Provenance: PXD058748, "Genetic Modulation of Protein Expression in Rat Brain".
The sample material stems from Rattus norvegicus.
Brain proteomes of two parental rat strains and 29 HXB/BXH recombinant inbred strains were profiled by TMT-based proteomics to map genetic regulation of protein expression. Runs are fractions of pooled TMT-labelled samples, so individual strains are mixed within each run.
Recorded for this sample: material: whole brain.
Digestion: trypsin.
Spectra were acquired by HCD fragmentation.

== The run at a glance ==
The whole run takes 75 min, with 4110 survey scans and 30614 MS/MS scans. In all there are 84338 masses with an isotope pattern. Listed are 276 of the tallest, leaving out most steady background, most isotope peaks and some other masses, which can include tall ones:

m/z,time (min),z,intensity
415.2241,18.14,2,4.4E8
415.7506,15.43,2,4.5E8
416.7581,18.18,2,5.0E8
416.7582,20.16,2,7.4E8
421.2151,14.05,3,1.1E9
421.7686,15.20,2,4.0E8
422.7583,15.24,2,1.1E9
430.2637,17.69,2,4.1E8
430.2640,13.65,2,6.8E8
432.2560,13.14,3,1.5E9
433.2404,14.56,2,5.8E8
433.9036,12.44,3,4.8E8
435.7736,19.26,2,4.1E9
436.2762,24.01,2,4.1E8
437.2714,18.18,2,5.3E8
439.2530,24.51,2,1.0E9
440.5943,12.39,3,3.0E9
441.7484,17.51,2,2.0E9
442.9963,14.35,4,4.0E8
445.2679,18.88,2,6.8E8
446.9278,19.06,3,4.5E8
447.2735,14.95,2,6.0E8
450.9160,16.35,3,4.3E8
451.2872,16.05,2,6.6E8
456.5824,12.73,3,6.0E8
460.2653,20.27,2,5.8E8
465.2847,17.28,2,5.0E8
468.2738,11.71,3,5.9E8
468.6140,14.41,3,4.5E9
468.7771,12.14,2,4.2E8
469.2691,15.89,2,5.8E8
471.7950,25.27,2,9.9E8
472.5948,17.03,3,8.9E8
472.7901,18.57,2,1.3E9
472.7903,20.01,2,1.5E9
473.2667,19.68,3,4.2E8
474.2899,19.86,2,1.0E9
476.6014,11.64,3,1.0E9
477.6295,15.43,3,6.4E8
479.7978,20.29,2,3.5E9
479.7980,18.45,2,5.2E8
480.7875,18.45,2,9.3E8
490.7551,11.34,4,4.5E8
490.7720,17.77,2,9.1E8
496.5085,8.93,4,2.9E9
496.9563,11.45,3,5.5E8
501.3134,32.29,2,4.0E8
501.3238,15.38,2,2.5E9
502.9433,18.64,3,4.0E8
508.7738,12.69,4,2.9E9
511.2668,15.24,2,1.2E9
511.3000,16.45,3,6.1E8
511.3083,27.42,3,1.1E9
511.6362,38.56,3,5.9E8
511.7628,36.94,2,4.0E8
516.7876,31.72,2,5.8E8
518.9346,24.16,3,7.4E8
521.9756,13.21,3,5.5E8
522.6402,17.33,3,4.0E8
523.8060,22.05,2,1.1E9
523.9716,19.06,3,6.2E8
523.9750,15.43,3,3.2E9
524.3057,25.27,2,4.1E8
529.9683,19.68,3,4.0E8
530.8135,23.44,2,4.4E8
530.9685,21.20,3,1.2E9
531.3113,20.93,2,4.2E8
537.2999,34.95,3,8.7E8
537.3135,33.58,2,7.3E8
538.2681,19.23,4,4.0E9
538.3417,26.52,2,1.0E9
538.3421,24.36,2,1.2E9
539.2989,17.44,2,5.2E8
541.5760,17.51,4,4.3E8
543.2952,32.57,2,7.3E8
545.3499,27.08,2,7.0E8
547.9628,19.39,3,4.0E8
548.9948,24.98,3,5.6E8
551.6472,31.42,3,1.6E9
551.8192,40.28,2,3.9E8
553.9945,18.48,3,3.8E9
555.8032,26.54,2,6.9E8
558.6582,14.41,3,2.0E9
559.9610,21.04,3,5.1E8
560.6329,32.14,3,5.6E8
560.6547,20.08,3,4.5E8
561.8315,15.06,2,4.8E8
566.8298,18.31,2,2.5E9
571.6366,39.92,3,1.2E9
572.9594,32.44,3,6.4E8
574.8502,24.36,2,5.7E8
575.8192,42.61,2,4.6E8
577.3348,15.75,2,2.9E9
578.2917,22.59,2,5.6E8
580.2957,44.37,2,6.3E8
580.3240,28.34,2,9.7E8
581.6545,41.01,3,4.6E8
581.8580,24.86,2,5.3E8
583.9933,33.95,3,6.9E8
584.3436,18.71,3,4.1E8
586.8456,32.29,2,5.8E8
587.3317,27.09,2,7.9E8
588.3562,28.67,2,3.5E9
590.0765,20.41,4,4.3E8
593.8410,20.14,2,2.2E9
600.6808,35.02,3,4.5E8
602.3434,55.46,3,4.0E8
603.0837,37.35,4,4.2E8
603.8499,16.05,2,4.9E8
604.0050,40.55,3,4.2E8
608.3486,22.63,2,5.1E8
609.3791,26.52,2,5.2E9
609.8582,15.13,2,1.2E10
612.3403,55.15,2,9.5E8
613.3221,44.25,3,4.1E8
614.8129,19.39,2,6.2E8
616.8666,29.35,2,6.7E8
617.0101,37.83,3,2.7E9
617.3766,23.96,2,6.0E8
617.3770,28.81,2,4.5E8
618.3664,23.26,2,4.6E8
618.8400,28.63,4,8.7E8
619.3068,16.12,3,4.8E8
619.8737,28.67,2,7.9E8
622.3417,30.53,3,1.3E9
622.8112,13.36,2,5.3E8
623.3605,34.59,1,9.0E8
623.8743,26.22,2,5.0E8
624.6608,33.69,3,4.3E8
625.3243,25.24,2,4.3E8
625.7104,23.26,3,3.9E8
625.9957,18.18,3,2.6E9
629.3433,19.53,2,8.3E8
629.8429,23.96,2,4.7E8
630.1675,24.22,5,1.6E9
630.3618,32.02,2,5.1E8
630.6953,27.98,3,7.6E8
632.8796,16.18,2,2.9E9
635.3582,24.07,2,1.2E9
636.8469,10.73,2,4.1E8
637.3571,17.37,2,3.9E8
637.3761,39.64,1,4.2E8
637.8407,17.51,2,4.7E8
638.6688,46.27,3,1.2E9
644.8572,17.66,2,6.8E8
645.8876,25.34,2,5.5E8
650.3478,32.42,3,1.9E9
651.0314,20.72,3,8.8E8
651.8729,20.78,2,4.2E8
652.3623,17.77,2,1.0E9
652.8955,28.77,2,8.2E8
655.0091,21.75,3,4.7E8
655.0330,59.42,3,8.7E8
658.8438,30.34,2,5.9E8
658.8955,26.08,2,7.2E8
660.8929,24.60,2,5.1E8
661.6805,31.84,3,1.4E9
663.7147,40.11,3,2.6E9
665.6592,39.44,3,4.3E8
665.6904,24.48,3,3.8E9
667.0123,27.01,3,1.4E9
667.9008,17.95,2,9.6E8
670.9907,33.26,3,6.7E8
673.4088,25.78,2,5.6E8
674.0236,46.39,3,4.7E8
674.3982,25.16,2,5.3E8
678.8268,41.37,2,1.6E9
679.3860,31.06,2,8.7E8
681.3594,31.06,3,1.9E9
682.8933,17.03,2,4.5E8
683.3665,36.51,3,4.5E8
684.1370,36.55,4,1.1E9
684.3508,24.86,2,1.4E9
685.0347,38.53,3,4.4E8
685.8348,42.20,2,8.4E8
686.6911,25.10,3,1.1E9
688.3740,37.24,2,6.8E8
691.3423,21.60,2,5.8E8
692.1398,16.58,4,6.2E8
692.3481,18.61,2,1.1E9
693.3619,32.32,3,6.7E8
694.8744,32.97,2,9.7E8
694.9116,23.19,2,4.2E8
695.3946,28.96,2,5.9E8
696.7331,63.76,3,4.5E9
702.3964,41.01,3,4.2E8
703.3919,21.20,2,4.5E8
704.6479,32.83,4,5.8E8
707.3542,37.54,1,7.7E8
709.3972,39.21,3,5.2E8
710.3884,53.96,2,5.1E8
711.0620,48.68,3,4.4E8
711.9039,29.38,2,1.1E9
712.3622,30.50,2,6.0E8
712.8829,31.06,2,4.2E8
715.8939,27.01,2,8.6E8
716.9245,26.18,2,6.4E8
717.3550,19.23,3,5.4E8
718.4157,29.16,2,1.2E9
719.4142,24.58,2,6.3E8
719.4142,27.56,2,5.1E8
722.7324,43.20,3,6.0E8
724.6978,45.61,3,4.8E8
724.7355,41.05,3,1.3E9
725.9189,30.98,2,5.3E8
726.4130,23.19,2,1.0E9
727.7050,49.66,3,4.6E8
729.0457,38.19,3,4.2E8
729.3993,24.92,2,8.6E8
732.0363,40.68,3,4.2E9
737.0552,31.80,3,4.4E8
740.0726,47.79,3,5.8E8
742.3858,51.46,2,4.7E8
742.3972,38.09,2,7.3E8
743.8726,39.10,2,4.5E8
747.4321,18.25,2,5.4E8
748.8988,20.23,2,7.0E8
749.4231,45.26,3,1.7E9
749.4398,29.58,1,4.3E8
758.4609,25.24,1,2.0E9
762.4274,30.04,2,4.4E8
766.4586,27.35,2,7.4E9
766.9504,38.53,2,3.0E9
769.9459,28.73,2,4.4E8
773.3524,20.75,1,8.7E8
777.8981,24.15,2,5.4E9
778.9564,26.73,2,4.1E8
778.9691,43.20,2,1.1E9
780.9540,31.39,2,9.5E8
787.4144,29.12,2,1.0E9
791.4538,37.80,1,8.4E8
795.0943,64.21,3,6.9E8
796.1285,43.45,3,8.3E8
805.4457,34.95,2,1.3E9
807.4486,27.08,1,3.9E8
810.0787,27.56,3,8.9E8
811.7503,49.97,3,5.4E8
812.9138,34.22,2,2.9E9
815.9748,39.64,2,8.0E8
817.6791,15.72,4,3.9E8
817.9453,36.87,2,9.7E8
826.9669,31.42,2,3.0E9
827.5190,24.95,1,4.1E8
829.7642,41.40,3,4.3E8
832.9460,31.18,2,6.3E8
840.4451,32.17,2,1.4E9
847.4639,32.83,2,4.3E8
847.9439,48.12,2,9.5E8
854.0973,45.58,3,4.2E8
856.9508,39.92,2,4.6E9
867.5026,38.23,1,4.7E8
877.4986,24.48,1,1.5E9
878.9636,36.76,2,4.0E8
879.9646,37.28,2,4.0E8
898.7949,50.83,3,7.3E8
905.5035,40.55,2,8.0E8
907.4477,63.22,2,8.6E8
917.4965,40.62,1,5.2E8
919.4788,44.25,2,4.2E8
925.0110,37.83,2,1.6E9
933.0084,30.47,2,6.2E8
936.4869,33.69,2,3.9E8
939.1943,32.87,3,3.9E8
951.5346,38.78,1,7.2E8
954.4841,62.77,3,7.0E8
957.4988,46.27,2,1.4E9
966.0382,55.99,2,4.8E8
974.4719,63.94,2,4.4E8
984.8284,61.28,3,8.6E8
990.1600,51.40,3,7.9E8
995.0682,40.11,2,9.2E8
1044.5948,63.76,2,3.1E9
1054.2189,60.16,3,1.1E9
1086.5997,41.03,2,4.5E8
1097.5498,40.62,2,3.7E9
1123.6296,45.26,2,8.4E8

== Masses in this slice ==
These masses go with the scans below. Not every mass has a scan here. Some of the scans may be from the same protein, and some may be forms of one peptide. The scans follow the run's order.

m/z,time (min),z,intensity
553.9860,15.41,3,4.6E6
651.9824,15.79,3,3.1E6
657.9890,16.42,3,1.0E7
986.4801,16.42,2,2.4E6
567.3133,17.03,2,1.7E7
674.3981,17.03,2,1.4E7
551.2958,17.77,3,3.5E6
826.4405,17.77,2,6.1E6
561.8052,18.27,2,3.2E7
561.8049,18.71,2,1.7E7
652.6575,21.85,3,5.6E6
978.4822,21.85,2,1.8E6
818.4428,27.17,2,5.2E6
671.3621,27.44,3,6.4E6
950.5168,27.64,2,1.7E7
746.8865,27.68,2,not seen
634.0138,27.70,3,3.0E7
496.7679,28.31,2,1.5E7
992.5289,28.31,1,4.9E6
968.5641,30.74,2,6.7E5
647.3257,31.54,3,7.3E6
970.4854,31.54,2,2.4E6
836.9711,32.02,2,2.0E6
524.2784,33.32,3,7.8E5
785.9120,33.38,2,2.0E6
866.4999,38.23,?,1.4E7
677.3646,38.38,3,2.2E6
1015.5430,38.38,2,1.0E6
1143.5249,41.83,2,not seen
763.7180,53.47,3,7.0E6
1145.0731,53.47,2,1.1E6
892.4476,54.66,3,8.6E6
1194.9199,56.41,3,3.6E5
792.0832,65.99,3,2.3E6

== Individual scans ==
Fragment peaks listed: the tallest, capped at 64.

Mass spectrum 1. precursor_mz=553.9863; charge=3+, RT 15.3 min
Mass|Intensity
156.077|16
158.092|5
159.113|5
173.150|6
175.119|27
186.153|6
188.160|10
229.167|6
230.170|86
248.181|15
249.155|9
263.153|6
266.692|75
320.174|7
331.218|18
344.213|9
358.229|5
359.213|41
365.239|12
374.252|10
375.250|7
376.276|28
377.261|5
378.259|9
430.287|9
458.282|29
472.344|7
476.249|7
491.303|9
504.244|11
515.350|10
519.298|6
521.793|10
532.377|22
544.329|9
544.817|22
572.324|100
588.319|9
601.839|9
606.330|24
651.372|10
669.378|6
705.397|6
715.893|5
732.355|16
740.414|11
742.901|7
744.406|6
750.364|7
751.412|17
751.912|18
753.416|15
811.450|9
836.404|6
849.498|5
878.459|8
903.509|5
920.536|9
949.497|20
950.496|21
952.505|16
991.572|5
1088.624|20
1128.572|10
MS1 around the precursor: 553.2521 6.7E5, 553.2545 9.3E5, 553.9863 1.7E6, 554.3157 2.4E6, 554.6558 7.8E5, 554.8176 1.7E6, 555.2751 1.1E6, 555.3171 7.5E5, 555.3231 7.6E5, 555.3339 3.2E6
Explained peaks: 175.119: y1+ +R, 532.377: y2+ +K[+229.1629], 266.692: y2++, 849.498: y5+ +TTD, 920.536: y6+ +A, 991.572: y7+ +A, 1088.624: y8+ +P, 544.817: y8++, 601.839: y9++ +N, 651.372: y10++ +V, 359.213: b1+ +[+229.1629]-E, 458.282: b2+ +V, 572.324: b3+ +N, 669.378: b4+ +P, 740.414: b5+ +A, 811.450: b6+ +A, 1128.572: b9+ +TTD, 158.092: y1-NH3+, 515.350: y2-NH3+, 903.509: y6-NH3+, 331.218: a1+, 430.287: a2+, 544.329: a3+, 230.170: tag ion
Leading candidate: [+229.1629]-EVNPAATTDK[+229.1629]R
Match probability: 99%
From: Ras association domain-containing protein 5 (Rassf5, O35141)

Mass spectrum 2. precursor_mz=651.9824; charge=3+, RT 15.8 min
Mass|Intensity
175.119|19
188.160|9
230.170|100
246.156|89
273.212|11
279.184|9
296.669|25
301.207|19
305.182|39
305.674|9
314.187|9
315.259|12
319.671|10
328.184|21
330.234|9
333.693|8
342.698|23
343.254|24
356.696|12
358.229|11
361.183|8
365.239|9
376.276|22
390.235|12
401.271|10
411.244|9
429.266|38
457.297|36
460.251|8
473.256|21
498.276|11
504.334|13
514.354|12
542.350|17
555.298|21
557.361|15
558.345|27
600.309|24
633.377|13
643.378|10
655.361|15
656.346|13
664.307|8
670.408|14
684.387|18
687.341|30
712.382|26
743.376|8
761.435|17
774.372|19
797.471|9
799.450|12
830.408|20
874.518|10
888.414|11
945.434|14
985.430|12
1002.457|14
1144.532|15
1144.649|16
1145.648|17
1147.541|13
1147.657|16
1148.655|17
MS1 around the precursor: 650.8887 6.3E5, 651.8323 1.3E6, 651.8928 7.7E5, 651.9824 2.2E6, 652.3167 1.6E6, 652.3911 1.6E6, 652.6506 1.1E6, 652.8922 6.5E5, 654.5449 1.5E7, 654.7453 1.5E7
Explained peaks: 175.119: y1+ +R, 246.156: y2+ +A, 361.183: y3+ +D, 460.251: y4+ +V, 664.307: y6+ +GM[+15.9949], 343.254: b1+ +[+229.1629]-I, 457.297: b2+ +N, 600.309: y6-CH4SO+, 687.341: y7-CH4SO+, 774.372: y8-CH4SO+, 888.414: y9-CH4SO+, 1002.457: y10-CH4SO+, 315.259: a1+, 230.170: tag ion
Leading candidate: [+229.1629]-INM[+15.9949]NGINNSSGM[+15.9949]VDAR
Match probability: 90%
From: Ubiquitin-conjugating enzyme E2 variant 2 (Ube2v2, Q7M767)
Likely co-fragmented peptide: [+229.1629]-AQIQEQK[+229.1629] [z=2] - 376.276: y1+, 429.266: b2+, 504.334: y2+, 542.350: b3+, 633.377: y3+, 670.408: b4+, 761.435: y4+, 799.450: b5+, 874.518: y5+

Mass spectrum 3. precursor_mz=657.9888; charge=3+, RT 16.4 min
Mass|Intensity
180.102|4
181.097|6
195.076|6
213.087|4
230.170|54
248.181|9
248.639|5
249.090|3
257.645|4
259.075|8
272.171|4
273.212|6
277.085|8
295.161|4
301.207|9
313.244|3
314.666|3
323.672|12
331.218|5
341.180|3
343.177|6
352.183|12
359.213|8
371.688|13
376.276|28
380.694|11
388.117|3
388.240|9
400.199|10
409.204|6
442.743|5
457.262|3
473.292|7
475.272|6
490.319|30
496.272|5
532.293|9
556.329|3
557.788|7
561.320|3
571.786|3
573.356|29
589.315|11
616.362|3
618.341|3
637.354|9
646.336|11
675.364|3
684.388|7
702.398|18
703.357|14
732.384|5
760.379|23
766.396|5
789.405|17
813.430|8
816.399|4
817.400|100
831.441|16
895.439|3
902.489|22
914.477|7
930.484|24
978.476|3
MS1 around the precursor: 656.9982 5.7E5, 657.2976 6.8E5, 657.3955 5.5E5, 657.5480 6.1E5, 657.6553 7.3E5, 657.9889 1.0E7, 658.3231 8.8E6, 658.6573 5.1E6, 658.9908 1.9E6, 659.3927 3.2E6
Explained peaks: 376.276: y1+ +K[+229.1629], 490.319: y2+ +N, 637.354: y3+ +M[+15.9949], 766.396: y4+ +E, 895.439: y5+ +E, 301.207: b1+ +[+229.1629]-A, 388.240: b2+ +S, 475.272: b3+ +S, 532.293: b4+ +G, 589.315: b5+ +G, 646.336: b6+ +G, 703.357: b7+ +G, 760.379: b8+ +G, 817.400: b9+ +G, 930.484: b10+ +L, 473.292: y2-NH3+, 573.356: y3-CH4SO+, 702.398: y4-CH4SO+, 831.441: y5-CH4SO+, 978.476: y6-CH4SO+, 457.262: b3-H2O+, 273.212: a1+, 561.320: a5+, 618.341: a6+, 675.364: a7+, 732.384: a8+, 789.405: a9+, 902.489: a10+, 249.090: internal-M[+15.9949]E-CO, 259.075: internal-M[+15.9949]E-H2O, 277.085: internal-M[+15.9949]E, 230.170: tag ion
Leading candidate: [+229.1629]-ASSGGGGGGLM[+15.9949]EEM[+15.9949]NK[+229.1629]
Match probability: 99%
From: Ena/VASP-like protein (Evl, O08719)

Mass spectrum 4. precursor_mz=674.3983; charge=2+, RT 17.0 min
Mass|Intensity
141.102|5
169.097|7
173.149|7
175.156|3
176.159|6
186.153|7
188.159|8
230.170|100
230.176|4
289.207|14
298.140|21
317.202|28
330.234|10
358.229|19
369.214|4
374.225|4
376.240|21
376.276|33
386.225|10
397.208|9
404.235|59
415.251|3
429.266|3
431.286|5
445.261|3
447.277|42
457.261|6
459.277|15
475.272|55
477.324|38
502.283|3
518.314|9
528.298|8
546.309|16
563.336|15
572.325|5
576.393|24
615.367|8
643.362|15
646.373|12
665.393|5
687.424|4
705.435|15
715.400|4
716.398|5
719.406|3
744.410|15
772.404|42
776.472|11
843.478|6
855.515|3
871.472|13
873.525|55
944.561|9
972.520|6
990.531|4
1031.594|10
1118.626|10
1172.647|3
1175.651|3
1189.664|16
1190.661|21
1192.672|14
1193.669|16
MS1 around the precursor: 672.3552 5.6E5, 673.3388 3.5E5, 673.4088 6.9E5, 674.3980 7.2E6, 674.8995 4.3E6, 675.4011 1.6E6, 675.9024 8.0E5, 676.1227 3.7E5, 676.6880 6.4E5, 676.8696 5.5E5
Explained peaks: 376.276: y1+ +K[+229.1629], 477.324: y2+ +T, 576.393: y3+ +V, 705.435: y4+ +E, 776.472: y5+ +A, 873.525: y6+ +P, 944.561: y7+ +A, 1031.594: y8+ +S, 317.202: b1+ +[+229.1629]-S, 404.235: b2+ +S, 475.272: b3+ +A, 572.325: b4+ +P, 643.362: b5+ +A, 772.404: b6+ +E, 871.472: b7+ +V, 972.520: b8+ +T, 687.424: y4-H2O+, 855.515: y6-H2O+, 386.225: b2-H2O+, 457.261: b3-H2O+, 289.207: a1+, 376.240: a2+, 447.277: a3+, 615.367: a5+, 744.410: a6+, 843.478: a7+, 665.393: precursor-H2O++, 141.102: internal-AP-CO, 169.097: internal-AP, 298.140: internal-PAE, 397.208: internal-PAEV, 230.170: tag ion
Leading candidate: [+229.1629]-SSAPAEVTK[+229.1629]
Match probability: 99%
From: Endothelin receptor type B (Ednrb, P21451)

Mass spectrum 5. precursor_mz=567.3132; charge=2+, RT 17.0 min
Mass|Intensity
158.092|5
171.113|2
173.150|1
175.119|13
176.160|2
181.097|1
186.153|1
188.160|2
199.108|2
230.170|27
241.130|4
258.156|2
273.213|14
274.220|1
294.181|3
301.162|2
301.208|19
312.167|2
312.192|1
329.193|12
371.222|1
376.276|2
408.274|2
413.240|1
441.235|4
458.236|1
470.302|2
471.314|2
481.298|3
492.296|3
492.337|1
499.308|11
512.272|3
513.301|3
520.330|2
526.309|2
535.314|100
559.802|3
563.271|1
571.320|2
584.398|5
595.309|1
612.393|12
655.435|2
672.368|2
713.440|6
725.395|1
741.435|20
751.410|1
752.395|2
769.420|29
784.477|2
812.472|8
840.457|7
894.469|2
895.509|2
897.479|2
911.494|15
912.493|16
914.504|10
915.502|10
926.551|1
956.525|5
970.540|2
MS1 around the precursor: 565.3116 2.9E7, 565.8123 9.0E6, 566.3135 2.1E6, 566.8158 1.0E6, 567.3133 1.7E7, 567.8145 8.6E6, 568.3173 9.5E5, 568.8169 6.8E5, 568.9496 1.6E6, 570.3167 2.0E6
Explained peaks: 175.119: y1+ +R, 301.208: b1+ +[+229.1629]-A, 499.308: b3+ +PT, 612.393: b4+ +L, 741.435: b5+ +E, 812.472: b6+ +A, 158.092: y1-NH3+, 258.156: y2-CH4SO+, 329.193: y3-CH4SO+, 458.236: y4-CH4SO+, 571.320: y5-CH4SO+, 672.368: y6-CH4SO+, 769.420: y7-CH4SO+, 481.298: b3-H2O+, 895.509: b7-CH4SO+, 273.213: a1+, 471.314: a3+, 584.398: a4+, 713.440: a5+, 784.477: a6+, 535.314: precursor-CH4SO++, 294.181: internal-PTL-H2O, 312.192: internal-PTL, 441.235: internal-PTLE, 512.272: internal-PTLEA, 230.170: tag ion
Leading candidate: [+229.1629]-APTLEAM[+15.9949]R
Match probability: 99%
From: Mitogen-activated protein kinase 3 (Mapk3, P21708)

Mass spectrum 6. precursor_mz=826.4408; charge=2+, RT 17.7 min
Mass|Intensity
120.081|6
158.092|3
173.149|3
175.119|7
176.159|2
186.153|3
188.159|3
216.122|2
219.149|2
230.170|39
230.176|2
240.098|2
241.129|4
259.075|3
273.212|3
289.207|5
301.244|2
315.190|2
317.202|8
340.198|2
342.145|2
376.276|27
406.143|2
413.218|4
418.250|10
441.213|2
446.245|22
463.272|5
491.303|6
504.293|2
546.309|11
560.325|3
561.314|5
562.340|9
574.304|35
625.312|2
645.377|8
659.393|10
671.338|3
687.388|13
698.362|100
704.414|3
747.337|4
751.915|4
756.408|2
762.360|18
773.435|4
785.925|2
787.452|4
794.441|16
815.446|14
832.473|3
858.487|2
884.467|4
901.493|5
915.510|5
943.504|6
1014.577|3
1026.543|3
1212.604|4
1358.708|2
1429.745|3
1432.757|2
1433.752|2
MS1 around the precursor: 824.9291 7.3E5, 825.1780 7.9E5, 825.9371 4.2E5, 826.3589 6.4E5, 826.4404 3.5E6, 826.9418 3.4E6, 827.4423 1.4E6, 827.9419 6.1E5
Explained peaks: 376.276: y1+ +K[+229.1629], 491.303: y2+ +D, 562.340: y3+ +A, 317.202: b1+ +[+229.1629]-S, 446.245: b2+ +E, 574.304: b3+ +Q, 687.388: b4+ +I, 815.446: b5+ +Q, 943.504: b6+ +Q, 645.377: y4-CH4SO+, 773.435: y5-CH4SO+, 901.493: y6-CH4SO+, 1014.577: y7-CH4SO+, 1026.543: b7-CH4SO+, 1212.604: b9-CH4SO+, 289.207: a1+, 418.250: a2+, 546.309: a3+, 659.393: a4+, 787.452: a5+, 915.510: a6+, 794.441: precursor-CH4SO++, 230.170: tag ion
Leading candidate: [+229.1629]-SEQIQQM[+15.9949]ADK[+229.1629]
Match probability: 99%
From: Citron rho-interacting kinase (Cit, E9PSL7)

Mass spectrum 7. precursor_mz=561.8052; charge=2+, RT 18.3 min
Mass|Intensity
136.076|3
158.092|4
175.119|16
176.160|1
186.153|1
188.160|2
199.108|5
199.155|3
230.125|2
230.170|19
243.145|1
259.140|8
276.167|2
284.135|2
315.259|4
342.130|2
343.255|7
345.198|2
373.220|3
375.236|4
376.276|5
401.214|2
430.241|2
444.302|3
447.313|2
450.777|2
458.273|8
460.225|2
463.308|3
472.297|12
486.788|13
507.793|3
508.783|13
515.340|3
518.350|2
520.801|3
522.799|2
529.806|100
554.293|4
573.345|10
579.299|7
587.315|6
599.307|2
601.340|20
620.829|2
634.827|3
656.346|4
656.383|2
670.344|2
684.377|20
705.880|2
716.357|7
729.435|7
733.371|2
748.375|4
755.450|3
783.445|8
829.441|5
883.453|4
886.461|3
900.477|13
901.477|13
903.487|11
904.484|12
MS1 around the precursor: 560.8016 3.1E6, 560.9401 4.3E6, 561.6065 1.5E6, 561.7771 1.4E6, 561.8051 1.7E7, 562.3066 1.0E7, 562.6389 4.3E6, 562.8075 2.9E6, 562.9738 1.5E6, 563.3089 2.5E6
Explained peaks: 175.119: y1+ +R, 276.167: y2+ +T, 375.236: y3+ +V, 343.255: b1+ +[+229.1629]-L, 472.297: b2+ +E, 601.340: b3+ +E, 748.375: b4+ +M[+15.9949], 158.092: y1-NH3+, 259.140: y2-NH3+, 458.273: y4-CH4SO+, 587.315: y5-CH4SO+, 716.357: y6-CH4SO+, 684.377: b4-CH4SO+, 783.445: b5-CH4SO+, 829.441: b5-H2O+, 315.259: a1+, 444.302: a2+, 573.345: a3+, 529.806: precursor-CH4SO++, 230.170: tag ion
Leading candidate: [+229.1629]-LEEM[+15.9949]VTR
Match probability: 80%
From: Tumor susceptibility gene 101 protein (Tsg101, Q6IRE4), if the peptide is right

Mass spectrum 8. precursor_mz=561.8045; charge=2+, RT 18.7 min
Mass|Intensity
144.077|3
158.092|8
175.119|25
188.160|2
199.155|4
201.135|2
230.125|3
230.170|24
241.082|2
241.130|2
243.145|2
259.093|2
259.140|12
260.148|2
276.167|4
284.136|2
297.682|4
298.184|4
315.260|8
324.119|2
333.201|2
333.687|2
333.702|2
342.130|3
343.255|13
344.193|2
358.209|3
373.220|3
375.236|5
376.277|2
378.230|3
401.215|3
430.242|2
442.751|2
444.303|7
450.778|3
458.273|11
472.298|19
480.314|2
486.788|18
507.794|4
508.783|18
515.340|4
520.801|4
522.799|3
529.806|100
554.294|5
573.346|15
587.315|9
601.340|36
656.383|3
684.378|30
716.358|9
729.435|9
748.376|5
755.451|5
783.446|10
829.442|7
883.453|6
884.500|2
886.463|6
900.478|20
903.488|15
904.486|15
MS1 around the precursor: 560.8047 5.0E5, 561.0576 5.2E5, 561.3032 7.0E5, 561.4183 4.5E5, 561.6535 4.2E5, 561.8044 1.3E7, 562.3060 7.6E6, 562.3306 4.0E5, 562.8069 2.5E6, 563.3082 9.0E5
Explained peaks: 175.119: y1+ +R, 276.167: y2+ +T, 375.236: y3+ +V, 343.255: b1+ +[+229.1629]-L, 472.298: b2+ +E, 601.340: b3+ +E, 748.376: b4+ +M[+15.9949], 158.092: y1-NH3+, 259.140: y2-NH3+, 358.209: y3-NH3+, 458.273: y4-CH4SO+, 587.315: y5-CH4SO+, 716.358: y6-CH4SO+, 684.378: b4-CH4SO+, 783.446: b5-CH4SO+, 829.442: b5-H2O+, 884.500: b6-CH4SO+, 315.260: a1+, 444.303: a2+, 573.346: a3+, 529.806: precursor-CH4SO++, 230.170: tag ion
Leading candidate: [+229.1629]-LEEM[+15.9949]VTR
Match probability: 85%
From: Tumor susceptibility gene 101 protein (Tsg101, Q6IRE4)

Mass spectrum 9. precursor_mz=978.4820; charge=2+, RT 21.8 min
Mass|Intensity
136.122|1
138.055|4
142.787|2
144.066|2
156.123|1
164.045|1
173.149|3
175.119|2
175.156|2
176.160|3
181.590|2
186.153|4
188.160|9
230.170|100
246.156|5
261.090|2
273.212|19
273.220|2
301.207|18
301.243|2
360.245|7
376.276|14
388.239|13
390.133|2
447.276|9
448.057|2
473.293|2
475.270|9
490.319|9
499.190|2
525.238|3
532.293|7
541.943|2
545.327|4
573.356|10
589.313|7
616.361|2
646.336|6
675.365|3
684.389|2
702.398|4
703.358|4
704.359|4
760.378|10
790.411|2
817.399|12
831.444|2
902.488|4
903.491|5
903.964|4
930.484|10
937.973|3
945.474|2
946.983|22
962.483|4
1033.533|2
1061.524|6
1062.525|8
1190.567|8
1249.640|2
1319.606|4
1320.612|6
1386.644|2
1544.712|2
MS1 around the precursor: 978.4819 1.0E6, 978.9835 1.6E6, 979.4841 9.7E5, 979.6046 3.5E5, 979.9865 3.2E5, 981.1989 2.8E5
Relative to scan 3, this peptide measures about 16.00 Da lighter. Recurring here: scan 3's b5+, b6+, b7+, b8+, b9+, b10+, y1+ and y2+.
Explained peaks: 376.276: y1+ +K[+229.1629], 490.319: y2+ +N, 301.207: b1+ +[+229.1629]-A, 388.239: b2+ +S, 475.270: b3+ +S, 532.293: b4+ +G, 589.313: b5+ +G, 646.336: b6+ +G, 703.358: b7+ +G, 760.378: b8+ +G, 817.399: b9+ +G, 930.484: b10+ +L, 1061.524: b11+ +M, 1190.567: b12+ +E, 1319.606: b13+ +E, 473.293: y2-NH3+, 573.356: y3-CH4SO+, 702.398: y4-CH4SO+, 831.444: y5-CH4SO+, 962.483: y6-CH4SO+, 273.212: a1+, 360.245: a2+, 447.276: a3+, 675.365: a7+, 902.488: a10+, 1033.533: a11+, 261.090: internal-ME, 390.133: internal-MEE, 230.170: tag ion, 903.491: a10+ isotope
Leading candidate: [+229.1629]-ASSGGGGGGLMEEM[+15.9949]NK[+229.1629]
Match probability: 99%
From: Ena/VASP-like protein (Evl, O08719)

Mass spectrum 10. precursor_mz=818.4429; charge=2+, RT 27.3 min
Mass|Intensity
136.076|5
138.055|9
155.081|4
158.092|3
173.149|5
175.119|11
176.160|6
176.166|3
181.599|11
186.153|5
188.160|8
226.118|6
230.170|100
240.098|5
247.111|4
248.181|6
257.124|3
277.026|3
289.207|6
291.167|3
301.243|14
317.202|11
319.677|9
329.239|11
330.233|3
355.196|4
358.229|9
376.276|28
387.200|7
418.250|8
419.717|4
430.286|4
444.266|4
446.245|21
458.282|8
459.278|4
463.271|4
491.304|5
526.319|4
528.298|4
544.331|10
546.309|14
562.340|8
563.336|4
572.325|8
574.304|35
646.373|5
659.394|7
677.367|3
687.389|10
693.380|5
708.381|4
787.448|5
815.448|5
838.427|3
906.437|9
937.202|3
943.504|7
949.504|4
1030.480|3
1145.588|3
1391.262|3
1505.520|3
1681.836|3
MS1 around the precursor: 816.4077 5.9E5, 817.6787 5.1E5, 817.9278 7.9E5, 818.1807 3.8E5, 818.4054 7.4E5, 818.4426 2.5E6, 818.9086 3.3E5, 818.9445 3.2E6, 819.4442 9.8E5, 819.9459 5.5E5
Against scan 6, this peptide measures about 16.00 Da lighter. Recurring here: scan 6's b2+, b3+, b4+, b5+, b6+, y1+, y2+ and y3+.
Explained peaks: 376.276: y1+ +K[+229.1629], 491.304: y2+ +D, 562.340: y3+ +A, 693.380: y4+ +M, 949.504: y6+ +QQ, 317.202: b1+ +[+229.1629]-S, 446.245: b2+ +E, 574.304: b3+ +Q, 687.389: b4+ +I, 815.448: b5+ +Q, 943.504: b6+ +Q, 1145.588: b8+ +MA, 544.331: y3-H2O+, 289.207: a1+, 418.250: a2+, 546.309: a3+, 659.394: a4+, 787.448: a5+, 230.170: tag ion
Leading candidate: [+229.1629]-SEQIQQMADK[+229.1629]
Match probability: 99%
From: Citron rho-interacting kinase (Cit, E9PSL7)

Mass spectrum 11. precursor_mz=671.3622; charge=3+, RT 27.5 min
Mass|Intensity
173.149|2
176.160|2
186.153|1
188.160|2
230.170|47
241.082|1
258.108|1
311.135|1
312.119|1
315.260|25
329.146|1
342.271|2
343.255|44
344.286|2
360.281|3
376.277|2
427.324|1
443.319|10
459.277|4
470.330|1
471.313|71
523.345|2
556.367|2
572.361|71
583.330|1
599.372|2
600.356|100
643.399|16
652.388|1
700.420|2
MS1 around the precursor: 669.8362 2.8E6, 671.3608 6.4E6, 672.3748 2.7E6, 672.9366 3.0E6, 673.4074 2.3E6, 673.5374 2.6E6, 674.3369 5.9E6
Explained peaks: 376.277: y1+ +K[+229.1629], 523.345: y2+ +F, 652.388: y3+ +E, 459.277: b3+ +[+229.1629]-SAA, 572.361: b4+ +L, 700.420: b5+ +Q, 230.170: tag ion
Leading candidate: [+229.1629]-SAALQSTQSQEEFK[+229.1629]
Match probability: 90%
From: Axin interactor, dorsalization-associated protein (Aida, B1WBV1)

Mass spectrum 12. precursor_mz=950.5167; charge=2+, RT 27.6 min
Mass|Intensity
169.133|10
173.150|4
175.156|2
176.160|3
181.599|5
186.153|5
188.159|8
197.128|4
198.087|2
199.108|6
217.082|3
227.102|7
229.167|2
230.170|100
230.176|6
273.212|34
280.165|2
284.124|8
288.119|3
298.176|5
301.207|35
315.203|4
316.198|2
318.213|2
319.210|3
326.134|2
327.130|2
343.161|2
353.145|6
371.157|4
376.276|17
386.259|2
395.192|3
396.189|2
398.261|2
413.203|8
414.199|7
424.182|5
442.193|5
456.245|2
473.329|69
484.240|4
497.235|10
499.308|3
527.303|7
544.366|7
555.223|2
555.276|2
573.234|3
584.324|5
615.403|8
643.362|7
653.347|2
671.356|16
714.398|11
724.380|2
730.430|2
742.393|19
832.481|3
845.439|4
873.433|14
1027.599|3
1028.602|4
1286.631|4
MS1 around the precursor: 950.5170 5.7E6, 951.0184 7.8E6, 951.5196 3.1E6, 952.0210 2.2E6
Explained peaks: 376.276: y1+ +K[+229.1629], 473.329: y2+ +P, 544.366: y3+ +A, 615.403: y4+ +A, 730.430: y5+ +D, 1027.599: y8+ +PVT, 301.207: b1+ +[+229.1629]-A, 398.261: b2+ +P, 527.303: b3+ +E, 584.324: b4+ +G, 671.356: b5+ +S, 742.393: b6+ +A, 873.433: b7+ +M, 653.347: b5-H2O+, 724.380: b6-H2O+, 273.212: a1+, 499.308: a3+, 643.362: a5+, 714.398: a6+, 845.439: a7+, 169.133: internal-PV-CO, 197.128: internal-PV, 199.108: internal-PE-CO, 217.082: internal-TD, 227.102: internal-PE, 280.165: internal-PVT-H2O, 284.124: internal-PEG, 288.119: internal-TDA, 298.176: internal-PVT, 371.157: internal-PEGS, 413.203: internal-PVTD, 442.193: internal-PEGSA, 484.240: internal-PVTDA, 555.276: internal-PVTDAA, 573.234: internal-PEGSAM, 230.170: tag ion, 1028.602: y8+ isotope
Leading candidate: [+229.1629]-APEGSAMPVTDAAPK[+229.1629]
Match probability: 99%
From: Septin-9 (Septin9, A6HL12)

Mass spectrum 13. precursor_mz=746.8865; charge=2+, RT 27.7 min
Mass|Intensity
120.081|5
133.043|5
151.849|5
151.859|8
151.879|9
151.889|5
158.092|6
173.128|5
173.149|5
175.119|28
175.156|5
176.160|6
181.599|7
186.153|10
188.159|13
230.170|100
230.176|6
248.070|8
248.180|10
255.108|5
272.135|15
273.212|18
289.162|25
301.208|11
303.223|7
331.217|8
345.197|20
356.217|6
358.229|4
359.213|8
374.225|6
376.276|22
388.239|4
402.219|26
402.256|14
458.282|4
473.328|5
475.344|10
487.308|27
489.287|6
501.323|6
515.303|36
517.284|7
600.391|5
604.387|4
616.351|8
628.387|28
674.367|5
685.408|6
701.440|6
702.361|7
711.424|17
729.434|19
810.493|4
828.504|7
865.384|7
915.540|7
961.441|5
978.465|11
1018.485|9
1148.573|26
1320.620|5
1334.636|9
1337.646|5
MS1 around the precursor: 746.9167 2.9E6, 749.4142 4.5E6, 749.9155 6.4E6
Explained peaks: 175.119: y1+ +R, 289.162: y2+ +N, 865.384: y7+, 978.465: y8+ +L, 1148.573: y10+ +GI, 345.197: b1+ +[+229.1629]-D, 402.219: b2+ +G, 515.303: b3+ +I, 628.387: b4+ +L, 729.434: b5+ +T, 828.504: b6+ +V, 915.540: b7+ +S, 158.092: y1-NH3+, 272.135: y2-NH3+, 961.441: y8-NH3+, 711.424: b5-H2O+, 810.493: b6-H2O+, 374.225: a2+, 487.308: a3+, 600.391: a4+, 701.440: a5+, 248.070: internal-SC[+57.0215], 133.043: imm. C(cam), 230.170: tag ion
Leading candidate: [+229.1629]-DGILTVSC[+57.0215]ENR
Match probability: 99%
From: SLIT and NTRK-like family, member 5 (Slitrk5, M0R9U3)

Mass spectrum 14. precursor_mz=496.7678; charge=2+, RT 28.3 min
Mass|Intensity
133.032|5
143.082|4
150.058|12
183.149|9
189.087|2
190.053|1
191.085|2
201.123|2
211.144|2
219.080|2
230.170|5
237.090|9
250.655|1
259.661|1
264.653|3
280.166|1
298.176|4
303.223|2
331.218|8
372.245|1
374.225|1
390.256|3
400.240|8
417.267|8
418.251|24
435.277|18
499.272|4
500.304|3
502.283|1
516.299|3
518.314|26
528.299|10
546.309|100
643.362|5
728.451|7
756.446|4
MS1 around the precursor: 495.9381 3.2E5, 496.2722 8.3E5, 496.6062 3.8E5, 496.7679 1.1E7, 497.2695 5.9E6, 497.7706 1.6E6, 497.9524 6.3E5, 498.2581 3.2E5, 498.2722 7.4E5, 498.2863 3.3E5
Explained peaks: 150.058: y1+ +M, 237.090: y2+ +S, 331.218: b1+ +[+229.1629]-T, 418.251: b2+ +S, 546.309: b3+ +Q, 643.362: b4+ +P, 756.446: b5+ +L, 219.080: y2-H2O+, 400.240: b2-H2O+, 528.299: b3-H2O+, 303.223: a1+, 390.256: a2+, 518.314: a3+, 728.451: a5+, 183.149: internal-PL-CO, 201.123: internal-LS, 211.144: internal-PL, 280.166: internal-PLS-H2O, 298.176: internal-PLS, 230.170: tag ion
Leading candidate: [+229.1629]-TSQPLSM
Match probability: 99%
From: Histidine--tRNA ligase, cytoplasmic (Hars1, Q4QQV4)

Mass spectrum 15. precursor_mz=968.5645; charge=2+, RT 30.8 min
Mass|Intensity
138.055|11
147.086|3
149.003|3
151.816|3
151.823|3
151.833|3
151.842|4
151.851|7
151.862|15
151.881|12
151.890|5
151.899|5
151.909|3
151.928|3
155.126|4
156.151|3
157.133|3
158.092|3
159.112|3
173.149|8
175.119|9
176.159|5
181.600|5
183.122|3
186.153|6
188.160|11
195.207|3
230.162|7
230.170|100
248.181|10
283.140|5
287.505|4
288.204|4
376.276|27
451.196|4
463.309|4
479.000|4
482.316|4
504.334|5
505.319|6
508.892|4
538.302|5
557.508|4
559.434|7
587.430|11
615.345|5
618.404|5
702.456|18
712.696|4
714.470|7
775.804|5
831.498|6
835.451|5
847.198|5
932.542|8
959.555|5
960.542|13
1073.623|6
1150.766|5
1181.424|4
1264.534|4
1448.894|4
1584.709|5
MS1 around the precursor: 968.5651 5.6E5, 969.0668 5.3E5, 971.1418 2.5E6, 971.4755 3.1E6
Explained peaks: 376.276: y1+ +K[+229.1629], 505.319: y2+ +E, 618.404: y3+ +L, 587.430: b1+ +[+229.1629]-K[+229.1629], 702.456: b2+ +D, 831.498: b3+ +E, 960.542: b4+ +E, 1073.623: b5+ +L, 615.345: b7-H2O++, 559.434: a1+, 932.542: a4+, 959.555: precursor-H2O++, 230.170: tag ion
Leading candidate: [+229.1629]-K[+229.1629]DEELSSALEK[+229.1629]
Match probability: 99%
From: Tumor susceptibility gene 101 protein (Tsg101, Q6IRE4)

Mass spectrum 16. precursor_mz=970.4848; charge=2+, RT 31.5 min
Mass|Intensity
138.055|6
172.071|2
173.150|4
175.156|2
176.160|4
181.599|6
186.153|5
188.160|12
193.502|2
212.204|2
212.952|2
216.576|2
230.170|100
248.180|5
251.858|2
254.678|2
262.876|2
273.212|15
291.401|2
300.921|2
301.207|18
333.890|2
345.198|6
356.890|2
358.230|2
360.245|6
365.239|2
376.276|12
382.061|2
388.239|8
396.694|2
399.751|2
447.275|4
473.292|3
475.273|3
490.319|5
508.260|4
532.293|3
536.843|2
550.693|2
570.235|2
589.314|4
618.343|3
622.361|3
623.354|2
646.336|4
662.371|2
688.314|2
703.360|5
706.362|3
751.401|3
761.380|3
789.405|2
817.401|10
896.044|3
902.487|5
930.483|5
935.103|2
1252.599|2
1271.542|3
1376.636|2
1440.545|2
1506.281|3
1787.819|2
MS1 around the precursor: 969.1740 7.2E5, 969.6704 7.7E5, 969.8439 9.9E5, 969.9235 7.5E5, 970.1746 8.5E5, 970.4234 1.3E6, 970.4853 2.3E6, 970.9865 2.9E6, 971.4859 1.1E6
Against scan 9, the neutral mass is about 15.99 Da lighter. Recurring here: that scan's b4+, b5+, b6+, b7+, b9+, b10+, y1+ and y2+.
Explained peaks: 376.276: y1+ +K[+229.1629], 490.319: y2+ +N, 301.207: b1+ +[+229.1629]-A, 388.239: b2+ +S, 475.273: b3+ +S, 532.293: b4+ +G, 589.314: b5+ +G, 646.336: b6+ +G, 703.360: b7+ +G, 817.401: b9+ +GG, 930.483: b10+ +L, 473.292: y2-NH3+, 273.212: a1+, 360.245: a2+, 447.275: a3+, 618.343: a6+, 789.405: a9+, 902.487: a10+, 172.071: internal-GGG, 230.170: tag ion
Leading candidate: [+229.1629]-ASSGGGGGGLMEEMNK[+229.1629]
Match probability: 99%
From: Ena/VASP-like protein (Evl, O08719)

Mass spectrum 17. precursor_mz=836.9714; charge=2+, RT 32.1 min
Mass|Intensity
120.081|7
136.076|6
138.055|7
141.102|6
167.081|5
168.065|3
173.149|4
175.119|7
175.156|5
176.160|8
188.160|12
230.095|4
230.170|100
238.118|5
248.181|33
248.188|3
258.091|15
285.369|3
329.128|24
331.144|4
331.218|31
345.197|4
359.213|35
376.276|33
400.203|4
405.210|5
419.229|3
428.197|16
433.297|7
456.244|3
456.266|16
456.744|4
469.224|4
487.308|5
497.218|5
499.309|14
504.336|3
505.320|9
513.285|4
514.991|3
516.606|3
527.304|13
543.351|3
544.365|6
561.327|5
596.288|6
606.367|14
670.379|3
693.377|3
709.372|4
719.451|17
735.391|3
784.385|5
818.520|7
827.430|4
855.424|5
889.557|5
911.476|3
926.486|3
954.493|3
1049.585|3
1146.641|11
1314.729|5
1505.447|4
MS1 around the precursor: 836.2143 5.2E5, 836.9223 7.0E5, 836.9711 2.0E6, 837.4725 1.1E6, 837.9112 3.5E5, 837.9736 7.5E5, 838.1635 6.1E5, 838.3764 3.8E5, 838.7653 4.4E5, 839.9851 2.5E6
Explained peaks: 376.276: y1+ +K[+229.1629], 505.320: y2+ +E, 606.367: y3+ +T, 719.451: y4+ +L, 818.520: y5+ +V, 889.557: y6+ +A, 1049.585: y7+ +C[+57.0215], 1146.641: y8+ +P, 1314.729: y10+ +PA, 359.213: b1+ +[+229.1629]-E, 456.266: b2+ +P, 527.304: b3+ +A, 784.385: b5+ +PC[+57.0215], 855.424: b6+ +A, 954.493: b7+ +V, 487.308: y2-H2O+, 331.218: a1+, 499.309: a3+, 827.430: a6+, 329.128: internal-APC[+57.0215], 331.144: internal-C[+57.0215]AV, 428.197: internal-PC[+57.0215]AV, 497.218: internal-PAPC[+57.0215]A, 596.288: internal-PAPC[+57.0215]AV, 230.170: tag ion
Leading candidate: [+229.1629]-EPAPC[+57.0215]AVLTEK[+229.1629]
Match probability: 99%
From: Protein HGH1 homolog (Hgh1, Q6AY79)

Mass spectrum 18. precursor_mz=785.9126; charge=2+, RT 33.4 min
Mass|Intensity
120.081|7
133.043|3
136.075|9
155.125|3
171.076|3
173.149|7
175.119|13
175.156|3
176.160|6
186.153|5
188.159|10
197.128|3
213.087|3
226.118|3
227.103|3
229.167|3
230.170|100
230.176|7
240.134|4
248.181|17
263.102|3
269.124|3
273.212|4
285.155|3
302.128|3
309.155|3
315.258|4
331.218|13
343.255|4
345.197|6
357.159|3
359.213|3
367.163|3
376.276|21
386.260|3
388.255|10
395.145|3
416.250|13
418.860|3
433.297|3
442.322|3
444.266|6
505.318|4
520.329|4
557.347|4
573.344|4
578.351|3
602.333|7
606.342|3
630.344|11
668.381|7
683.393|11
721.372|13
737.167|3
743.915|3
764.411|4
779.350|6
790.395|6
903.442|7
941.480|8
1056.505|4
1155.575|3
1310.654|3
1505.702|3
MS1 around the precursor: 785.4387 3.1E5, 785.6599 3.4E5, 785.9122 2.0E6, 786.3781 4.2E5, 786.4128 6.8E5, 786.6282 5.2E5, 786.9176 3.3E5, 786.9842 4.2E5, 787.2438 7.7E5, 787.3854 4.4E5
Explained peaks: 376.276: y1+ +K[+229.1629], 505.318: y2+ +E, 668.381: y3+ +Y, 941.480: y6+ +GTD, 1056.505: y7+ +D, 1155.575: y8+ +V, 416.250: b1+ +[+229.1629]-W, 630.344: b3+ +VD, 903.442: b6+ +GTD, 388.255: a1+, 136.075: imm. Y, 230.170: tag ion
Leading candidate: [+229.1629]-WVDGTDYEK[+229.1629]
Match probability: 99%
From: C-type lectin domain family 10 member A (Clec10a, P49301)

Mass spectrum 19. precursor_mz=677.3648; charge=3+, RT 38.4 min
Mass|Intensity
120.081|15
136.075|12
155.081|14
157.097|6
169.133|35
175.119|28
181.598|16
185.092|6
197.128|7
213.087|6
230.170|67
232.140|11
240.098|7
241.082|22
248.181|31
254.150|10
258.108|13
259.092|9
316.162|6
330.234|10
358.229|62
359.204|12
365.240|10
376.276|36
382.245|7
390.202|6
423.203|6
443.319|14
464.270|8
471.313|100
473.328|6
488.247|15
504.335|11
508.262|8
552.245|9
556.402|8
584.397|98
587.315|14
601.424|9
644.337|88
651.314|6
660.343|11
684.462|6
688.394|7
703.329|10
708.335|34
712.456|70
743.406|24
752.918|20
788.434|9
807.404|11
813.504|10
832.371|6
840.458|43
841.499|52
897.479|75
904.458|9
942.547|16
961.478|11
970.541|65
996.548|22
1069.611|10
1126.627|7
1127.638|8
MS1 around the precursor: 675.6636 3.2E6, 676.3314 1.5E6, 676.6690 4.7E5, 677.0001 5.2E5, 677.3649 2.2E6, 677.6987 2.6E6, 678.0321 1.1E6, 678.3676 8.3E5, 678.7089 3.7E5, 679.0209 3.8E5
Explained peaks: 175.119: y1+ +R, 423.203: y3+ +TM[+15.9949], 552.245: y4+ +E, 651.314: y5+ +V, 708.335: y6+ +G, 807.404: y7+ +V, 904.458: y8+ +P, 961.478: y9+ +G, 358.229: b1+ +[+229.1629]-Q, 471.313: b2+ +L, 584.397: b3+ +L, 712.456: b4+ +Q, 841.499: b5+ +E, 970.541: b6+ +E, 1069.611: b7+ +V, 1126.627: b8+ +G, 359.204: y3-CH4SO+, 488.247: y4-CH4SO+, 587.315: y5-CH4SO+, 644.337: y6-CH4SO+, 743.406: y7-CH4SO+, 840.458: y8-CH4SO+, 897.479: y9-CH4SO+, 996.548: y10-CH4SO+, 330.234: a1+, 443.319: a2+, 556.402: a3+, 684.462: a4+, 813.504: a5+, 942.547: a6+, 155.081: internal-GP, 157.097: internal-VG, 169.133: internal-PV-CO, 197.128: internal-PV, 240.098: internal-QE-H2O, 241.082: internal-EE-H2O, 254.150: internal-VGP, 258.108: internal-QE, 259.092: internal-EE, 230.170: tag ion, 1127.638: b8+ isotope
Leading candidate: [+229.1629]-QLLQEEVGPVGVETM[+15.9949]R
Match probability: 99%
From: Probable D-lactate dehydrogenase, mitochondrial (Ldhd, A0A0G2K1W9)

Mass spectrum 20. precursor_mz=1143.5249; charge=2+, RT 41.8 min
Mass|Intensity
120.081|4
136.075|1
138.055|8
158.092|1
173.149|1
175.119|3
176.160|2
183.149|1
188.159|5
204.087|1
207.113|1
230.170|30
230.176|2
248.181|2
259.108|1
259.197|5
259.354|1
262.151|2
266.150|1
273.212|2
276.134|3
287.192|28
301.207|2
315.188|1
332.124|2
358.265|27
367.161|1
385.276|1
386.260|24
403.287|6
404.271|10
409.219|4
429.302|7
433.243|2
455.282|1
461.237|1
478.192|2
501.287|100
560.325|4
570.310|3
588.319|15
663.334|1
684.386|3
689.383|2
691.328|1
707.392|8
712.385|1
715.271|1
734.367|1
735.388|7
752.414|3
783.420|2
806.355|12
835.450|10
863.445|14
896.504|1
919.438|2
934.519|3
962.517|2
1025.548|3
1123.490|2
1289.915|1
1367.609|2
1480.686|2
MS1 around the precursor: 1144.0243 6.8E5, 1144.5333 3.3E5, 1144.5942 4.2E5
Explained peaks: 175.119: y1+ +R, 409.219: y3+ +SF, 1123.490: y10+, 1367.609: y12+ +PF, 1480.686: y13+ +L, 301.207: b1+ +[+229.1629]-A, 461.237: b2+ +C[+57.0215], 691.328: b4+ +TE, 806.355: b5+ +D, 919.438: b6+ +L, 158.092: y1-NH3+, 273.212: a1+, 433.243: a2+, 663.334: a4+, 120.081: imm. F, 230.170: tag ion
Leading candidate: [+229.1629]-AC[+57.0215]TEDLPFPPASSC[+57.0215]DSFR
Match probability: 90%
From: Phosphatidylserine decarboxylase proenzyme, mitochondrial (Pisd, D3ZAW2)

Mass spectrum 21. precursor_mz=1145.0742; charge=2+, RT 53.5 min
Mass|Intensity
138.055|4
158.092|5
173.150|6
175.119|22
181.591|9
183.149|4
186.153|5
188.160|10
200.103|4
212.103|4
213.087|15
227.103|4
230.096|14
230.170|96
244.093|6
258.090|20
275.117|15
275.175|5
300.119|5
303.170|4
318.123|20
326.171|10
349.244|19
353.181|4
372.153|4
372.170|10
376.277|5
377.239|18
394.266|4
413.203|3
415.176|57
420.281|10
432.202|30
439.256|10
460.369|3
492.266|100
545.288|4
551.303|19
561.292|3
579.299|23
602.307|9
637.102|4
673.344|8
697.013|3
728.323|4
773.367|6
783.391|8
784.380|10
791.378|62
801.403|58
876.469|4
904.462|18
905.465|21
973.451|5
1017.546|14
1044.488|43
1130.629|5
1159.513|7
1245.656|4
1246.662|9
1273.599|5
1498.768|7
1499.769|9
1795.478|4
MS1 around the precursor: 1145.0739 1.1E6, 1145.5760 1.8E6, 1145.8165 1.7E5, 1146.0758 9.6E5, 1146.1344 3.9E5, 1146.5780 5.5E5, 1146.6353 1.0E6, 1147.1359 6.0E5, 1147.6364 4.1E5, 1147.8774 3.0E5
Explained peaks: 175.119: y1+ +R, 432.202: y3+ +PC[+57.0215], 545.288: y4+ +L, 602.307: y5+ +G, 673.344: y6+ +A, 801.403: y7+ +Q, 973.451: y9+ +GD, 1044.488: y10+ +A, 1159.513: y11+ +D, 1498.768: y14+ +LLL, 377.239: b1+ +[+229.1629]-F, 492.266: b2+ +D, 579.299: b3+ +S, 791.378: b5+ +PD, 904.462: b6+ +L, 1017.546: b7+ +L, 1130.629: b8+ +L, 1245.656: b9+ +D, 158.092: y1-NH3+, 318.123: y2-NH3+, 415.176: y3-NH3+, 784.380: y7-NH3+, 561.292: b3-H2O+, 773.367: b5-H2O+, 349.244: a1+, 551.303: a3+, 876.469: a6+, 200.103: internal-QA, 213.087: internal-PD, 230.096: internal-PC[+57.0215]-CO, 244.093: internal-DQ, 258.090: internal-PC[+57.0215], 300.119: internal-DSP, 326.171: internal-PDL, 372.153: internal-AGDQ, 413.203: internal-SPDL, 439.256: internal-PDLL, 230.170: tag ion, 1499.769: y14+ isotope
Leading candidate: [+229.1629]-FDSPDLLLDAGDQAGLPC[+57.0215]R
Match probability: 99%
From: F-box/WD repeat-containing protein 5 (Fbxw5, Q4KLI9)

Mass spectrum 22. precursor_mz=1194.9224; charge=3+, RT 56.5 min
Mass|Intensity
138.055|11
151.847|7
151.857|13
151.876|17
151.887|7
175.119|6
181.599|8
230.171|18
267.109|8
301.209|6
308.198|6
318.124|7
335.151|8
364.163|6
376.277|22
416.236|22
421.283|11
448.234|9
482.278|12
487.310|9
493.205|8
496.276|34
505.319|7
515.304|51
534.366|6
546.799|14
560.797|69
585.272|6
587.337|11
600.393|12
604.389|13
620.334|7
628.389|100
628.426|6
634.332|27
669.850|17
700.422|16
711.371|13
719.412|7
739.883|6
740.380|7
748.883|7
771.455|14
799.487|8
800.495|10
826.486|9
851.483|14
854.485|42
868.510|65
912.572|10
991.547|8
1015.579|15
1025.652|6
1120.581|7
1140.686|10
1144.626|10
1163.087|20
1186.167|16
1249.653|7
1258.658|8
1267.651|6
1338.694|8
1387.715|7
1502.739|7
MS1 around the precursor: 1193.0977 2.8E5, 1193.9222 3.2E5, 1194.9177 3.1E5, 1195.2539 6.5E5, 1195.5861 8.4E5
Explained peaks: 175.119: y1+ +R, 335.151: y2+ +C[+57.0215], 448.234: y3+ +L, 771.455: y6+ +PII, 868.510: y7+ +P, 1015.579: y8+ +F, 1144.626: y9+ +E, 1258.658: y10+ +N, 1387.715: y11+ +E, 1502.739: y12+ +D, 416.236: b2+ +[+229.1629]-GE, 515.304: b3+ +V, 628.389: b4+ +I, 854.485: b6+ +PE, 991.547: b7+ +H, 496.276: b7++, 1120.581: b8+ +E, 560.797: b8++, 1267.651: b9+ +F, 634.332: b9++, 1338.694: b10+ +A, 669.850: b10++, 748.883: b12++ +TG, 318.124: y2-NH3+, 851.483: y7-NH3+, 1249.653: b9-H2O+, 711.371: b11-H2O++, 739.883: b12-H2O++, 487.310: a3+, 600.393: a4+, 826.486: a6+, 267.109: internal-EH, 308.198: internal-PPI, 364.163: internal-PEH, 421.283: internal-PPII, 493.205: internal-PEHE, 534.366: internal-PPIIL, 585.272: internal-PVC[+57.0215]LD, 230.171: tag ion, 740.380: b12-H2O++ isotope
Leading candidate: [+229.1629]-GEVIPEHEFATGPVC[+57.0215]LDDENEFPPIILC[+57.0215]R
Match probability: 99%
From: WD repeat domain phosphoinositide-interacting protein 1 (Wipi1, B2RYM2)

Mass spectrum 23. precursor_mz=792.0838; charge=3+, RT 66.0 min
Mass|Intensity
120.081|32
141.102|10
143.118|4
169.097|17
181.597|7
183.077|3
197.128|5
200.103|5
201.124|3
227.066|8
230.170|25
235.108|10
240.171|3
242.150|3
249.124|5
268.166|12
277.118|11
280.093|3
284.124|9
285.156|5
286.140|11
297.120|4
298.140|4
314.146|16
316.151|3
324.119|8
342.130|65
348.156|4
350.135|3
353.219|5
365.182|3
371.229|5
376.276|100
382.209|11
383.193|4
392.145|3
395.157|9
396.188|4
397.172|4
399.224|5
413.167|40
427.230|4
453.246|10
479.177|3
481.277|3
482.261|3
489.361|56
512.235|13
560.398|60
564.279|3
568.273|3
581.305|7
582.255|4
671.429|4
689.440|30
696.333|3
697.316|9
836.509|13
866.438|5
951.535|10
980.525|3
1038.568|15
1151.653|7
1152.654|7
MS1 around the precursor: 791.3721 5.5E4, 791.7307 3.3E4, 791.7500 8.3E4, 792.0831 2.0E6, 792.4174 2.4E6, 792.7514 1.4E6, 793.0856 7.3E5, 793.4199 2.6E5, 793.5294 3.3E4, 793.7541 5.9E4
Explained peaks: 376.276: y1+ +K[+229.1629], 489.361: y2+ +L, 560.398: y3+ +A, 689.440: y4+ +E, 836.509: y5+ +F, 951.535: y6+ +D, 1038.568: y7+ +S, 1151.653: y8+ +I, 342.130: b3+ +[+42.0106]-SDP, 413.167: b4+ +A, 512.235: b5+ +V, 697.316: b7+ +NA, 671.429: y4-H2O+, 227.066: b2-H2O+, 324.119: b3-H2O+, 395.157: b4-H2O+, 141.102: internal-PA-CO, 169.097: internal-PA, 200.103: internal-AQ, 201.124: internal-IS, 242.150: internal-QL, 249.124: internal-FE-CO, 268.166: internal-PAV, 277.118: internal-FE, 284.124: internal-DPA, 285.156: internal-AVN, 286.140: internal-LDG, 298.140: internal-ISD-H2O, 314.146: internal-NAQ, 316.151: internal-ISD, 348.156: internal-FEA, 350.135: internal-SDF, 371.229: internal-GIIS, 382.209: internal-PAVN, 383.193: internal-DPAV, 392.145: internal-DFE, 399.224: internal-LDGI, 427.230: internal-NAQL, 453.246: internal-PAVNA, 479.177: internal-SDFE, 581.305: internal-PAVNAQ, 120.081: imm. F, 230.170: tag ion, 1152.654: y8+ isotope
Leading candidate: [+42.0106]-SDPAVNAQLDGIISDFEALK[+229.1629]
Match probability: 99%
From: Septin-9 (Septin9, A6HL12)

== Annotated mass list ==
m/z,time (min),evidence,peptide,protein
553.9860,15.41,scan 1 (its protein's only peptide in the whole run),[+229.1629]-EVNPAATTDK[+229.1629]R,Rassf5 (rests on one peptide)
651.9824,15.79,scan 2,[+229.1629]-INM[+15.9949]NGINNSSGM[+15.9949]VDAR,Ube2v2
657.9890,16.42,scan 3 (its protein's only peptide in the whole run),[+229.1629]-ASSGGGGGGLM[+15.9949]EEM[+15.9949]NK[+229.1629],Evl (rests on one peptide)
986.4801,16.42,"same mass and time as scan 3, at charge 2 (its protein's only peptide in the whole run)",[+229.1629]-ASSGGGGGGLM[+15.9949]EEM[+15.9949]NK[+229.1629],Evl (rests on one peptide)
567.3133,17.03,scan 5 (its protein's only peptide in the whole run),[+229.1629]-APTLEAM[+15.9949]R,Mapk3 (rests on one peptide)
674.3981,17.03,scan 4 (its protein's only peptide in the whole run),[+229.1629]-SSAPAEVTK[+229.1629],Ednrb (rests on one peptide)
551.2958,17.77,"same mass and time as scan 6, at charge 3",[+229.1629]-SEQIQQM[+15.9949]ADK[+229.1629],Cit
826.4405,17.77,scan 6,[+229.1629]-SEQIQQM[+15.9949]ADK[+229.1629],Cit
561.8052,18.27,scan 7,[+229.1629]-LEEM[+15.9949]VTR (uncertain),"Tsg101, if the peptide is right"
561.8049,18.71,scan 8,[+229.1629]-LEEM[+15.9949]VTR,Tsg101
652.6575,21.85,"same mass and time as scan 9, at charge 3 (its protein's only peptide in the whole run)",[+229.1629]-ASSGGGGGGLMEEM[+15.9949]NK[+229.1629],Evl (rests on one peptide)
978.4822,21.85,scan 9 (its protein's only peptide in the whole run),[+229.1629]-ASSGGGGGGLMEEM[+15.9949]NK[+229.1629],Evl (rests on one peptide)
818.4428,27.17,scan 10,[+229.1629]-SEQIQQMADK[+229.1629],Cit
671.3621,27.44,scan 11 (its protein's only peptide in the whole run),[+229.1629]-SAALQSTQSQEEFK[+229.1629],Aida (rests on one peptide)
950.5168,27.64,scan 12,[+229.1629]-APEGSAMPVTDAAPK[+229.1629],Septin9
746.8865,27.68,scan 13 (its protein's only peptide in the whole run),[+229.1629]-DGILTVSC[+57.0215]ENR,Slitrk5 (rests on one peptide)
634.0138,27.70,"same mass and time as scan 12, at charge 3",[+229.1629]-APEGSAMPVTDAAPK[+229.1629],Septin9
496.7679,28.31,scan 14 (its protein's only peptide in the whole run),[+229.1629]-TSQPLSM,Hars1 (rests on one peptide)
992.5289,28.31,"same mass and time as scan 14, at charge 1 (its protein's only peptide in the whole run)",[+229.1629]-TSQPLSM,Hars1 (rests on one peptide)
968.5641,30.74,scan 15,[+229.1629]-K[+229.1629]DEELSSALEK[+229.1629],Tsg101
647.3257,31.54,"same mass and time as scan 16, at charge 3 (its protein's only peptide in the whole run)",[+229.1629]-ASSGGGGGGLMEEMNK[+229.1629],Evl (rests on one peptide)
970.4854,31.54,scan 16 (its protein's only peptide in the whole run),[+229.1629]-ASSGGGGGGLMEEMNK[+229.1629],Evl (rests on one peptide)
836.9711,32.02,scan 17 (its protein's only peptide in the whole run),[+229.1629]-EPAPC[+57.0215]AVLTEK[+229.1629],Hgh1 (rests on one peptide)
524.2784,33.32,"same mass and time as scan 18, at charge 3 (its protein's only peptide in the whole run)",[+229.1629]-WVDGTDYEK[+229.1629],Clec10a (rests on one peptide)
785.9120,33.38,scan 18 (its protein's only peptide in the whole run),[+229.1629]-WVDGTDYEK[+229.1629],Clec10a (rests on one peptide)
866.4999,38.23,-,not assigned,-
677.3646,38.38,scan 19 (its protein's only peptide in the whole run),[+229.1629]-QLLQEEVGPVGVETM[+15.9949]R,Ldhd (rests on one peptide)
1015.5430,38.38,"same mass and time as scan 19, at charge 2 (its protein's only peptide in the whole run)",[+229.1629]-QLLQEEVGPVGVETM[+15.9949]R,Ldhd (rests on one peptide)
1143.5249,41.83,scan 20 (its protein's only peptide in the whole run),[+229.1629]-AC[+57.0215]TEDLPFPPASSC[+57.0215]DSFR,Pisd (rests on one peptide)
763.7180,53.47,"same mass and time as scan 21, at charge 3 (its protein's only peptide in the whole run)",[+229.1629]-FDSPDLLLDAGDQAGLPC[+57.0215]R,Fbxw5 (rests on one peptide)
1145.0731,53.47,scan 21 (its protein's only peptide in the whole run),[+229.1629]-FDSPDLLLDAGDQAGLPC[+57.0215]R,Fbxw5 (rests on one peptide)
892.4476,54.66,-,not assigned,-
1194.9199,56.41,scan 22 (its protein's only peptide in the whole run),[+229.1629]-GEVIPEHEFATGPVC[+57.0215]LDDENEFPPIILC[+57.0215]R,Wipi1 (rests on one peptide)
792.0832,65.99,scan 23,[+42.0106]-SDPAVNAQLDGIISDFEALK[+229.1629],Septin9

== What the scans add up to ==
- Scans 8 and 15: 2 peptides of Tumor susceptibility gene 101 protein (Tsg101, Q6IRE4). These scans cover residues 271-277 and 295-305 of its 391 residues. Scan 7 may belong here too.
- Scans 12 and 23: 2 peptides of Septin-9 (Septin9, A6HL12). These scans cover residues 2-21 and 166-180 of its 576 residues.